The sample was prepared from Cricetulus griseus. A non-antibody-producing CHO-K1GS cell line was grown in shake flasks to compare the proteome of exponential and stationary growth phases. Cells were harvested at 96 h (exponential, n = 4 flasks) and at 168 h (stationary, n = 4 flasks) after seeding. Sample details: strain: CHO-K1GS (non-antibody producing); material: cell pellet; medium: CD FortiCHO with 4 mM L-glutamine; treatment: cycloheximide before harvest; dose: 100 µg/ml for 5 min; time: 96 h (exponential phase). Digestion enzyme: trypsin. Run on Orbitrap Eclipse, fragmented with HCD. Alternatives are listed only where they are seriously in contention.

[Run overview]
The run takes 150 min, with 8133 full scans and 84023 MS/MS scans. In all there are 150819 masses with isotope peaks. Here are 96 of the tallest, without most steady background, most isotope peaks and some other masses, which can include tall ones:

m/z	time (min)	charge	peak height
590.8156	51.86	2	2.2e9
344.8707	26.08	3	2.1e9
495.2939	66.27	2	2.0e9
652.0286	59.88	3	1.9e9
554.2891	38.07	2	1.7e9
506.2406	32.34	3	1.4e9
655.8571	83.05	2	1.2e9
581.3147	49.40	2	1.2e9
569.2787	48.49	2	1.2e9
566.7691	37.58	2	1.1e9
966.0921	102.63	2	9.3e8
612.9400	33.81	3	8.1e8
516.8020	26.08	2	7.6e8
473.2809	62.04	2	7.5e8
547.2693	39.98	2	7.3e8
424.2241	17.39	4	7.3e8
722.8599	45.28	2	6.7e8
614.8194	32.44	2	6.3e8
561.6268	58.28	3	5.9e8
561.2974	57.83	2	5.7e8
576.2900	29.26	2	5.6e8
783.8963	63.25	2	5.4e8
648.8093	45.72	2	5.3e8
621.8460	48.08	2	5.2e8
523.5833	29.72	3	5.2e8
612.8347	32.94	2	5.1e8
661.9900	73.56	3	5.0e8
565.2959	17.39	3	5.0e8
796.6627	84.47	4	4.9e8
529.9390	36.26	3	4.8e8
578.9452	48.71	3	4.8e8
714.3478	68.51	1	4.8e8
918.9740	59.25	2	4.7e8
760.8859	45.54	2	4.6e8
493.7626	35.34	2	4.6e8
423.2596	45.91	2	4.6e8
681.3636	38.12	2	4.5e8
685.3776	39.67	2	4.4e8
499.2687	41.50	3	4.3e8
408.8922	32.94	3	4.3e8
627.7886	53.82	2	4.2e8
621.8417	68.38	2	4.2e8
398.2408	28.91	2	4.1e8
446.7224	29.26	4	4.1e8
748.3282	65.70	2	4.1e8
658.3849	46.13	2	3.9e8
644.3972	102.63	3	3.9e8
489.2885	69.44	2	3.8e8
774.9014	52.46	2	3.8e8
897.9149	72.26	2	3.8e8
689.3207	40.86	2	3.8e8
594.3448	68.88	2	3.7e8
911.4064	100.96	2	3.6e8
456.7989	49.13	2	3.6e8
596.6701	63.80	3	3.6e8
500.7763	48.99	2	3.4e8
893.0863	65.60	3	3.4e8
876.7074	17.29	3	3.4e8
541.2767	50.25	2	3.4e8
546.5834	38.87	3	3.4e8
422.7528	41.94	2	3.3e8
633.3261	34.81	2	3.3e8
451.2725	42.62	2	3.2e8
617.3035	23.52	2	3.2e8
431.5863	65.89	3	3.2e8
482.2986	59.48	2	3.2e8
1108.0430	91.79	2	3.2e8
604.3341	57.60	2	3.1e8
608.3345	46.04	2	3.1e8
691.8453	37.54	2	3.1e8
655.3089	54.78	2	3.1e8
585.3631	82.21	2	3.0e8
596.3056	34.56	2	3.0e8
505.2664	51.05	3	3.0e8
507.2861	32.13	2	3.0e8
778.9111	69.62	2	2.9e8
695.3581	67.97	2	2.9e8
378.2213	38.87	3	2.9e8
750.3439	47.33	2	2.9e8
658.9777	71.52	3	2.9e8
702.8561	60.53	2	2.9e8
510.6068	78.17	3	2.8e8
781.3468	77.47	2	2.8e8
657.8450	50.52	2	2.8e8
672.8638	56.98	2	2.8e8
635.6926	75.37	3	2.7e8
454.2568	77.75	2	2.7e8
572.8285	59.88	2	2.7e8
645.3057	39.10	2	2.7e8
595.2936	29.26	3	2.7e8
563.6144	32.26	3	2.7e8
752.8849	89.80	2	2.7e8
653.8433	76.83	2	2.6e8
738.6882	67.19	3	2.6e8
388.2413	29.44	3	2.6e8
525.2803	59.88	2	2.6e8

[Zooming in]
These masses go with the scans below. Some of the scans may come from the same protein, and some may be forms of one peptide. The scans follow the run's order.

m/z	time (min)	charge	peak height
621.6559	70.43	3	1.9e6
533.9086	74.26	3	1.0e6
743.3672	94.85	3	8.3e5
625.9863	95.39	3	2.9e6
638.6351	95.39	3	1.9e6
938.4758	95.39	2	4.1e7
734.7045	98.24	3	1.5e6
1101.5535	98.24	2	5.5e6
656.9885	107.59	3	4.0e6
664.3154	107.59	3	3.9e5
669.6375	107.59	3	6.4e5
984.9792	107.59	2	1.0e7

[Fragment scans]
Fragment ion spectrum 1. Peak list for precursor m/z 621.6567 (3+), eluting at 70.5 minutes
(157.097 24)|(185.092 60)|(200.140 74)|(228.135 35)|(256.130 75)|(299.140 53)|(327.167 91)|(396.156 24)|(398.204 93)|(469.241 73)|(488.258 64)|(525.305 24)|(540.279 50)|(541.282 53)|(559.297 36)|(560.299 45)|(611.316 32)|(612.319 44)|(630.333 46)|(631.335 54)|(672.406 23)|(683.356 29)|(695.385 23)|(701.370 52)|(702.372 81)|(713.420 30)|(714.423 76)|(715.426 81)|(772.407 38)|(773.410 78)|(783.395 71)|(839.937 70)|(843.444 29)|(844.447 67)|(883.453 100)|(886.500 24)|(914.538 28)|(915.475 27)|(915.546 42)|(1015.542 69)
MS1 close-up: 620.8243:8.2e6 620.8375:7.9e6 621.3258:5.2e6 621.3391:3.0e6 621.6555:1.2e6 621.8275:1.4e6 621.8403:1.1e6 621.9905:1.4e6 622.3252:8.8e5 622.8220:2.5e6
Peak labels: 157.097 (a2), 185.092 (b2), 200.140 (y2-H2O), 525.305 (y9²⁺), 783.395 (y14²⁺), 839.937 (y15²⁺), 883.453 (y16²⁺)
Best candidate: PSLGSQEDFKDLLQSAK (70%)

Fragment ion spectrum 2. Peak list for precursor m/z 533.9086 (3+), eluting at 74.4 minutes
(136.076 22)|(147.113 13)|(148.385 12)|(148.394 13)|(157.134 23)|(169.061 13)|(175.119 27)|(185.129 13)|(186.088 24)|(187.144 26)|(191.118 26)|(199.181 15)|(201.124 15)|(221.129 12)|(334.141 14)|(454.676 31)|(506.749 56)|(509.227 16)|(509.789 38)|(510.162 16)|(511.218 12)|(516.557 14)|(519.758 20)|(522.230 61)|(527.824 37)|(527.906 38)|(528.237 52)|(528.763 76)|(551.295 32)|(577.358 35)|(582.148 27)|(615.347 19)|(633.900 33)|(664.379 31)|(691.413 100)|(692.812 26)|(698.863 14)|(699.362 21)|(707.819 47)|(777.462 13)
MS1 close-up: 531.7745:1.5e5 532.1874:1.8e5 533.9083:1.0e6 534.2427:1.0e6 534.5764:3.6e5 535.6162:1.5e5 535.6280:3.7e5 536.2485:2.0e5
Peak labels: 169.061 (b2-NH3), 175.119 (y1), 186.088 (b2), 509.789 (y9²⁺), 527.906 (precursor-H2O³⁺), 528.237 (precursor-NH3³⁺), 551.295 (y4), 582.148 (b5), 664.379 (y5), 707.819 (y12²⁺), 777.462 (y6)
Best candidate: GQNEDPGSLLTQFR plus a calcium ion in place of two protons (+37.947 Da), site not determined (40%)

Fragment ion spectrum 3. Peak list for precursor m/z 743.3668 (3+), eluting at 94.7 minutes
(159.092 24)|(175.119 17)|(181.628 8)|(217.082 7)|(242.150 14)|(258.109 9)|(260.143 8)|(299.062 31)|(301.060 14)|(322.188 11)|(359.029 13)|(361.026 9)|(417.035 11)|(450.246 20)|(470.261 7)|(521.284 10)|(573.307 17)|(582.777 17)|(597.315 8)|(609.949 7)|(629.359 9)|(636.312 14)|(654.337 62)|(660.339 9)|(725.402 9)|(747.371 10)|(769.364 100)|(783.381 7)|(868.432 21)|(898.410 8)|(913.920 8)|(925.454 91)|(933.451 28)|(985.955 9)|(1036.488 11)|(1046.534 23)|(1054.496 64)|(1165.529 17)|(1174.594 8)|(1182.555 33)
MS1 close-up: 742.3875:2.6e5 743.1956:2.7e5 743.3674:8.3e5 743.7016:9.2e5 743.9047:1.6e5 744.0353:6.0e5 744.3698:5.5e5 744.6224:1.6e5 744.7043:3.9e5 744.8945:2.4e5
Peak labels: 159.092 (imm W), 175.119 (y1), 242.150 (LQ internal), 258.109 (QE internal), 260.143 (b2), 322.188 (y2), 450.246 (y3), 573.307 (b5), 582.777 (y10-H2O²⁺), 597.315 (y4), 654.337 (y5), 660.339 (b6), 747.371 (b7), 769.364 (y6), 868.432 (y7), 925.454 (y8), 933.451 (b8), 1036.488 (y9-H2O), 1046.534 (b9), 1054.496 (y9), 1165.529 (y10-NH3), 1174.594 (b10), 1182.555 (y10)
Best candidate: MKEALSSWLQEGVDGFQFR (99%)

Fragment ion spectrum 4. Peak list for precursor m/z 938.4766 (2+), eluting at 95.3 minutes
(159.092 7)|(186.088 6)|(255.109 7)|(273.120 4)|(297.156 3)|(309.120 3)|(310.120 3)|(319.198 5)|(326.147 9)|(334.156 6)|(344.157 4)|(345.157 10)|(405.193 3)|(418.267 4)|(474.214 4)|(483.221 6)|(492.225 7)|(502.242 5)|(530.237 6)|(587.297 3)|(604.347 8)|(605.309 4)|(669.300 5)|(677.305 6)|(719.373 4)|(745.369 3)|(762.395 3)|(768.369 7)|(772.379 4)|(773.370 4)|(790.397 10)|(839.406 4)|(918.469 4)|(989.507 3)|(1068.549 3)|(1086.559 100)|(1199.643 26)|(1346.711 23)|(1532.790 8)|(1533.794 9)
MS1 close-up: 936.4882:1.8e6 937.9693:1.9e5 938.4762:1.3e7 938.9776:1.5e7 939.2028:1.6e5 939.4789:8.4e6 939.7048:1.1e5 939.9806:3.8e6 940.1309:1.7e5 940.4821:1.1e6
Peak labels: 159.092 (imm W), 186.088 (b2), 255.109 (b3-H2O), 273.120 (b3), 297.156 (PAQ internal), 319.198 (y3), 326.147 (b4-H2O), 334.156 (WF internal), 344.157 (b4), 345.157 (SAW internal), 405.193 (AWF internal), 418.267 (y4), 483.221 (PAQAD internal), 492.225 (SAWF internal), 502.242 (a5), 530.237 (b5), 604.347 (y5), 669.300 (PAQADW internal), 677.305 (b6), 719.373 (y6), 762.395 (a7), 772.379 (b7-H2O), 773.370 (b7-NH3), 790.397 (b7), 918.469 (y8), 989.507 (y9), 1068.549 (y10-H2O), 1086.559 (y10), 1199.643 (y11), 1346.711 (y12), 1532.790 (y13), 1533.794 (y13 M+1)
Best candidate: GQSAWFLPAQADWVATK (99%)

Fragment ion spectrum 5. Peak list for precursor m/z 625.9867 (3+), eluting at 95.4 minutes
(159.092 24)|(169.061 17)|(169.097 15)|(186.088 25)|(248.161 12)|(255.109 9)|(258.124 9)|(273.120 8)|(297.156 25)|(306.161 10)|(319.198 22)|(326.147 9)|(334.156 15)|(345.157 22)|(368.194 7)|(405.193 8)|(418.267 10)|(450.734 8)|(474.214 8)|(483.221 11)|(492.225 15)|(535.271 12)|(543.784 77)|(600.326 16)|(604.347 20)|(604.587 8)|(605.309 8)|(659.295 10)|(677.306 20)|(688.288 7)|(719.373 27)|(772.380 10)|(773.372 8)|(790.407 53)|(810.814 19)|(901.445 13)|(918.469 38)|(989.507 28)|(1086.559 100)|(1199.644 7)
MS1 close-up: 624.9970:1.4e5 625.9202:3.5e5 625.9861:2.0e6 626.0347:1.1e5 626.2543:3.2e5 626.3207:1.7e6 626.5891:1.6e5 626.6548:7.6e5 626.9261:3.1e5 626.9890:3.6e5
The same neutral mass as scan 4, in a different charge state and at about the same time. Recurring here: that scan's y3, y4, y5, y6, y8, y9, y10 and y11.
Peak labels: 159.092 (imm W), 169.061 (b2-NH3), 169.097 (PA internal), 186.088 (b2), 248.161 (y2), 255.109 (b3-H2O), 258.124 (AW internal), 273.120 (b3), 297.156 (PAQ internal), 306.161 (WF-CO internal), 319.198 (y3), 326.147 (b4-H2O), 334.156 (WF internal), 345.157 (SAW internal), 368.194 (PAQA internal), 405.193 (AWF internal), 418.267 (y4), 450.734 (y8-H2O²⁺), 483.221 (PAQAD internal), 492.225 (SAWF internal), 535.271 (y10-NH3²⁺), 543.784 (y10²⁺), 600.326 (y11²⁺), 604.347 (y5), 659.295 (b6-H2O), 677.306 (b6), 719.373 (y6), 772.380 (b7-H2O), 790.407 (y7), 901.445 (y8-NH3), 918.469 (y8), 989.507 (y9), 1086.559 (y10), 1199.644 (y11)
Best candidate: GQSAWFLPAQADWVATK (99%)

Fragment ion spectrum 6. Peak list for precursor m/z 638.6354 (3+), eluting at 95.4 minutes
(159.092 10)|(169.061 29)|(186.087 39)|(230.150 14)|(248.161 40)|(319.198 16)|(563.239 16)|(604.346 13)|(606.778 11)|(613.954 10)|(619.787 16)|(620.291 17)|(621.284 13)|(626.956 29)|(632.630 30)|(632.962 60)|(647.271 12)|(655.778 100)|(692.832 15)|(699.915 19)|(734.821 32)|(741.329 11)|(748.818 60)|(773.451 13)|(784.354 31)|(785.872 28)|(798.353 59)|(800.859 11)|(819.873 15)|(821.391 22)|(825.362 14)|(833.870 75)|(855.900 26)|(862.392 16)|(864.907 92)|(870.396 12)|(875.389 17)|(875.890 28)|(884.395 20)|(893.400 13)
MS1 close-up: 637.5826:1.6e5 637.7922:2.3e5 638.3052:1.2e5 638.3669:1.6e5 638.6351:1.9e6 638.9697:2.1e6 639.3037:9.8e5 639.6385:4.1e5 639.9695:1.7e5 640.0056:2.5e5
Peak labels: 159.092 (imm W), 169.061 (b2-NH3), 186.087 (b2), 230.150 (y2-H2O), 248.161 (y2), 319.198 (y3), 604.346 (y5), 632.630 (precursor-H2O³⁺), 632.962 (precursor-NH3³⁺), 692.832 (y12²⁺), 785.872 (y13²⁺), 821.391 (y14²⁺), 855.900 (y15-H2O²⁺), 864.907 (y15²⁺)
Best candidate: GQSAWFLPAQADWVATK and a calcium ion in place of two protons (+37.947 Da), position not fixed by the fragments (40%)

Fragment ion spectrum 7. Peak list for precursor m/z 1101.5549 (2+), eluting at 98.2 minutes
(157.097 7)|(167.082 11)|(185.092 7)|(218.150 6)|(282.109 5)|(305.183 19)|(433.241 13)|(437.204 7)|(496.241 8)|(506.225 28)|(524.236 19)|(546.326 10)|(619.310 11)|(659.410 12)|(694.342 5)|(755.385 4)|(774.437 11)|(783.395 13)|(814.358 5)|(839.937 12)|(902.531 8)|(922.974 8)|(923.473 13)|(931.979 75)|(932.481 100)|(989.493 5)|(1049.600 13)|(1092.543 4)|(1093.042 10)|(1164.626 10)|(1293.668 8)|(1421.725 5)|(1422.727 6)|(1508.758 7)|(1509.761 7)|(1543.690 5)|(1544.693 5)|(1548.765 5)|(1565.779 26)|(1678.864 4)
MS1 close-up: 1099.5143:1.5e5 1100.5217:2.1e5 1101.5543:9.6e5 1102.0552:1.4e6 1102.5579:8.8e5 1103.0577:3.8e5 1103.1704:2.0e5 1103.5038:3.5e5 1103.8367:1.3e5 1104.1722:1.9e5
Peak labels: 157.097 (PS-CO internal), 167.082 (PS-H2O internal), 185.092 (PS internal), 218.150 (y2), 305.183 (y3), 433.241 (y4), 437.204 (b4), 496.241 (a5), 506.225 (b5-H2O), 524.236 (b5), 546.326 (y5), 619.310 (b6-H2O), 659.410 (y6), 694.342 (b7), 774.437 (y7), 783.395 (y14²⁺), 839.937 (y15²⁺), 902.531 (y8), 922.974 (y17-H2O²⁺), 923.473 (y17-NH3²⁺), 931.979 (y17²⁺), 932.481 (y17²⁺ M+1), 989.493 (y18²⁺), 1049.600 (y9), 1092.543 (precursor-H2O²⁺), 1093.042 (precursor-NH3²⁺), 1164.626 (y10), 1293.668 (y11), 1421.725 (y12), 1422.727 (y12 M+1), 1508.758 (y13), 1509.761 (y13 M+1), 1543.690 (b14), 1544.693 (b14 M+1), 1548.765 (y14-NH3), 1565.779 (y14), 1678.864 (y15)
Best candidate: (pyro)-QIDPSLGSQEDFKDLLQSAK (99%)

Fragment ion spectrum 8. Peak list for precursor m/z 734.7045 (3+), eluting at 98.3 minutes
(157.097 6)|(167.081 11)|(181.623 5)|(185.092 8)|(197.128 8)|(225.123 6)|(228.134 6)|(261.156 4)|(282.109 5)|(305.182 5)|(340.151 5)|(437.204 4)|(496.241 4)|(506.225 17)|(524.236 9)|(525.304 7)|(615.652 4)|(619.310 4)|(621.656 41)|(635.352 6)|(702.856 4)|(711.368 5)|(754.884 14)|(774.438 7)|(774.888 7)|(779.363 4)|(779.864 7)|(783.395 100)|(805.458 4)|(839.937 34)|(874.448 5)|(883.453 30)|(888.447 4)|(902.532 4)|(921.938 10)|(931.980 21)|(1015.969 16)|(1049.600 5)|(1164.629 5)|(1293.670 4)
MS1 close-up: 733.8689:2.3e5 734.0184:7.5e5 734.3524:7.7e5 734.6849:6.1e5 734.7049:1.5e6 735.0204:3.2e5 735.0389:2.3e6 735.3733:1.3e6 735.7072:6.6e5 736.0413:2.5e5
Same neutral mass as scan 7, at another charge and at about the same time. Shared peaks include that scan's y7, y8, y9, y10, y11, y14²⁺, y15²⁺ and y17²⁺.
Peak labels: 157.097 (PS-CO internal), 167.081 (PS-H2O internal), 185.092 (PS internal), 197.128 (a2), 225.123 (b2), 305.182 (y3), 340.151 (b3), 437.204 (b4), 496.241 (a5), 506.225 (b5-H2O), 524.236 (b5), 525.304 (y9²⁺), 619.310 (b6-H2O), 621.656 (y17³⁺), 702.856 (y12-NH3²⁺), 711.368 (y12²⁺), 754.884 (y13²⁺), 774.438 (y7), 774.888 (y14-NH3²⁺), 783.395 (y14²⁺), 839.937 (y15²⁺), 874.448 (y16-H2O²⁺), 883.453 (y16²⁺), 902.532 (y8), 931.980 (y17²⁺), 1049.600 (y9), 1164.629 (y10), 1293.670 (y11)
Best candidate: (pyro)-QIDPSLGSQEDFKDLLQSAK (99%)

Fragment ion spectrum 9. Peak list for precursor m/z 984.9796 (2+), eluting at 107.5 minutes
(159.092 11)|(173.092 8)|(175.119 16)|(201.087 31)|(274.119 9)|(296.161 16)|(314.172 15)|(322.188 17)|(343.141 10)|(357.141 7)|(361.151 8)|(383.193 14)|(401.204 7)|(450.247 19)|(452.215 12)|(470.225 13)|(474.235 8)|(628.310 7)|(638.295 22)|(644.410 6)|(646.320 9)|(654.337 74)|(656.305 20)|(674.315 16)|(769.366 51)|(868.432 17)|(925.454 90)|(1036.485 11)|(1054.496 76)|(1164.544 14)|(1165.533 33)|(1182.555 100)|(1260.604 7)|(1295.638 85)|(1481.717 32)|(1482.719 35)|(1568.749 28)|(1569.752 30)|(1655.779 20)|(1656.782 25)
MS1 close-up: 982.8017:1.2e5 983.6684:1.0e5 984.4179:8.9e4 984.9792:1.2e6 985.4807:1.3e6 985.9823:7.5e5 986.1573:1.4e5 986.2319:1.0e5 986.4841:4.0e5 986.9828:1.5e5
Against scan 3, this peptide measures about 259.13 Da lighter. Shared peaks include that scan's y2, y3, y5, y6, y7, y8, y9 and y10. Moved by the same mass: that scan's b5 to 314.172 (b3 here), b6 to 401.204 (b4 here), b8 to 674.315 (b6 here).
Peak labels: 159.092 (imm W), 173.092 (a2), 175.119 (y1), 201.087 (b2), 274.119 (SW internal), 296.161 (b3-H2O), 314.172 (b3), 322.188 (y2), 343.141 (SSW-H2O internal), 361.151 (SSW internal), 383.193 (b4-H2O), 401.204 (b4), 450.247 (y3), 470.225 (b5-H2O), 474.235 (LSSW internal), 646.320 (a6), 654.337 (y5), 656.305 (b6-H2O), 674.315 (b6), 769.366 (y6), 868.432 (y7), 925.454 (y8), 1036.485 (y9-H2O), 1054.496 (y9), 1164.544 (y10-H2O), 1165.533 (y10-NH3), 1182.555 (y10), 1295.638 (y11), 1481.717 (y12), 1482.719 (y12 M+1), 1568.749 (y13), 1569.752 (y13 M+1), 1655.779 (y14), 1656.782 (y14 M+1)
Best candidate: EALSSWLQEGVDGFQFR (99%)

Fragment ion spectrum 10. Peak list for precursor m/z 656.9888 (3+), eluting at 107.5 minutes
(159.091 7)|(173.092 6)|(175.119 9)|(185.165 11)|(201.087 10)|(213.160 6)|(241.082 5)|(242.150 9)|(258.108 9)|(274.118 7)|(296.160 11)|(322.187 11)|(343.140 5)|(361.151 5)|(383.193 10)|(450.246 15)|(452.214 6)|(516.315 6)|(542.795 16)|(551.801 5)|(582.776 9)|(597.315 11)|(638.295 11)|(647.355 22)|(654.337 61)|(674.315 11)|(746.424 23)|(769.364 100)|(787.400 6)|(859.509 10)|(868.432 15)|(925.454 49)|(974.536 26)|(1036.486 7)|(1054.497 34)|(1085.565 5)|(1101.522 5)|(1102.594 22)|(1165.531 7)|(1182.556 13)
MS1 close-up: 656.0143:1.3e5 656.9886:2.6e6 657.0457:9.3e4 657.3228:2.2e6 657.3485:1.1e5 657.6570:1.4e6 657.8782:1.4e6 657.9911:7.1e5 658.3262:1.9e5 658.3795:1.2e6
The same neutral mass as scan 9, in a different charge state and at about the same time. The peaks in common include that scan's y2, y3, y5, y6, y7, y8, y9 and y10.
Peak labels: 159.091 (imm W), 173.092 (a2), 175.119 (y1), 201.087 (b2), 242.150 (LQ internal), 258.108 (QE internal), 274.118 (SW internal), 296.160 (b3-H2O), 322.187 (y2), 343.140 (SSW-H2O internal), 361.151 (SSW internal), 383.193 (b4-H2O), 450.246 (y3), 582.776 (y10-H2O²⁺), 597.315 (y4), 654.337 (y5), 674.315 (b6), 769.364 (y6), 787.400 (b7), 868.432 (y7), 925.454 (y8), 1036.486 (y9-H2O), 1054.497 (y9), 1101.522 (b10), 1165.531 (y10-NH3), 1182.556 (y10)
Best candidate: EALSSWLQEGVDGFQFR (99%)

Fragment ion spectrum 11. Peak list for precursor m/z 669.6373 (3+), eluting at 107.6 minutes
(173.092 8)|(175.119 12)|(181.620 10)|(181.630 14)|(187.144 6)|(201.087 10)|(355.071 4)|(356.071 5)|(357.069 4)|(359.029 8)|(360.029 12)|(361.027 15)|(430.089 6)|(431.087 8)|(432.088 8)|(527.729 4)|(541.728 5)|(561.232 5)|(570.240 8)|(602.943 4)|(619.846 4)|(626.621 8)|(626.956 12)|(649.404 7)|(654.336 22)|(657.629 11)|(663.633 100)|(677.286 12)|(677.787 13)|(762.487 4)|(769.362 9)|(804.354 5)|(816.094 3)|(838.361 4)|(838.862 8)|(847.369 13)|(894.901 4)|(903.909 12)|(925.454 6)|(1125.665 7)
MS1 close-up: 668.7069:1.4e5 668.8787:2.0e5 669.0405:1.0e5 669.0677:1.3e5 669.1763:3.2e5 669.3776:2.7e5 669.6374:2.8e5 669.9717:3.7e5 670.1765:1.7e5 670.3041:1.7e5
Peak labels: 173.092 (a2), 175.119 (y1), 201.087 (b2), 602.943 (y15³⁺), 626.621 (y16³⁺), 626.956 (y16³⁺ M+1), 654.336 (y5), 663.633 (precursor-H2O³⁺), 769.362 (y6), 838.361 (y14-H2O²⁺), 838.862 (y14-NH3²⁺), 847.369 (y14²⁺), 894.901 (y15-H2O²⁺), 903.909 (y15²⁺), 925.454 (y8)
Best candidate: EALSSWLQEGVDGFQFR with a calcium ion in place of two protons (+37.947 Da); the site is not settled (40%)

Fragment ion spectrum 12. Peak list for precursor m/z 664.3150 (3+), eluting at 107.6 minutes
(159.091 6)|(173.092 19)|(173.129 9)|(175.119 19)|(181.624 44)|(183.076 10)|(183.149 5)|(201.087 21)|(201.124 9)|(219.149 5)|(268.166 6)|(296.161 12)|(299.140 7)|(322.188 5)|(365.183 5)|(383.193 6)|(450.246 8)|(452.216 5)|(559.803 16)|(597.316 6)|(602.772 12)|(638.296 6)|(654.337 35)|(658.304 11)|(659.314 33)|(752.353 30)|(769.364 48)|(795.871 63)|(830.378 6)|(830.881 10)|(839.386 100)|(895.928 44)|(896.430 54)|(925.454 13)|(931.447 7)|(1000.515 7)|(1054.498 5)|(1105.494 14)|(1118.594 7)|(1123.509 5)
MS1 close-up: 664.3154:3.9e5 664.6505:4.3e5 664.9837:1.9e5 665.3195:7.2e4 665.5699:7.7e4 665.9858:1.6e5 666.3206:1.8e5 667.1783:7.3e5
Relative to scan 9, this peptide measures about 21.98 Da heavier. Shared peaks include scan 9's b2, y1, y2, y3, y5, y6 and y8.
Peak labels: 159.091 (imm W), 173.092 (a2), 173.129 (LS-CO internal), 175.119 (y1), 183.076 (b2-H2O), 201.087 (b2), 201.124 (LS internal), 296.161 (b3-H2O), 322.188 (y2), 383.193 (b4-H2O), 450.246 (y3), 597.316 (y4), 602.772 (y10²⁺), 654.337 (y5), 659.314 (y11²⁺), 752.353 (y12²⁺), 769.364 (y6), 795.871 (y13²⁺), 830.378 (y14-H2O²⁺), 830.881 (y14-NH3²⁺), 839.386 (y14²⁺), 895.928 (y15²⁺), 896.430 (y15²⁺ M+1), 925.454 (y8), 931.447 (y16²⁺), 1105.494 (b10-H2O), 1123.509 (b10)
Best candidate: EALSSWLQEGVDGFQFR plus a sodium ion in place of a proton (+21.982 Da), site not determined (90%)

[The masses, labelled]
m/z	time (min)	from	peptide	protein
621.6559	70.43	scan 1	PSLGSQEDFKDLLQSAK (uncertain)	Amino acid transporter heavy chain SLC3A2 (A0A8C2QQ95), if the peptide is right
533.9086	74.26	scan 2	GQNEDPGSLLTQFR plus a calcium ion in place of two protons (+37.947 Da), site not determined (only a guess)	Amino acid transporter heavy chain SLC3A2 (A0A8C2QQ95), if the peptide is right
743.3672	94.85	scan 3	MKEALSSWLQEGVDGFQFR	Amino acid transporter heavy chain SLC3A2 (A0A8C2QQ95)
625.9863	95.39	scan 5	GQSAWFLPAQADWVATK	Amino acid transporter heavy chain SLC3A2 (A0A8C2QQ95)
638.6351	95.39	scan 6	GQSAWFLPAQADWVATK + a calcium ion in place of two protons (+37.947 Da) (site open) (only a guess)	Amino acid transporter heavy chain SLC3A2 (A0A8C2QQ95), if the peptide is right
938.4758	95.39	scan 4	GQSAWFLPAQADWVATK	Amino acid transporter heavy chain SLC3A2 (A0A8C2QQ95)
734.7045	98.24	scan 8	(pyro)-QIDPSLGSQEDFKDLLQSAK	Amino acid transporter heavy chain SLC3A2 (A0A8C2QQ95)
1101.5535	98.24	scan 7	(pyro)-QIDPSLGSQEDFKDLLQSAK	Amino acid transporter heavy chain SLC3A2 (A0A8C2QQ95)
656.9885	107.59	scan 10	EALSSWLQEGVDGFQFR	Amino acid transporter heavy chain SLC3A2 (A0A8C2QQ95)
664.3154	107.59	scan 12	EALSSWLQEGVDGFQFR plus a sodium ion in place of a proton (+21.982 Da), site not determined	Amino acid transporter heavy chain SLC3A2 (A0A8C2QQ95)
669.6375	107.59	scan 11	EALSSWLQEGVDGFQFR and a calcium ion in place of two protons (+37.947 Da), position not fixed by the fragments (only a guess)	Amino acid transporter heavy chain SLC3A2 (A0A8C2QQ95), if the peptide is right
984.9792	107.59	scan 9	EALSSWLQEGVDGFQFR	Amino acid transporter heavy chain SLC3A2 (A0A8C2QQ95)

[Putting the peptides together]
- Scans 3, 4, 5, 7, 8, 9, 10 and 12: 4 peptides of Amino acid transporter heavy chain SLC3A2 (A0A8C2QQ95). These scans cover residues 213-232 and 248-283 of its 572 residues. Scans 1, 2, 6 and 11 may belong here too.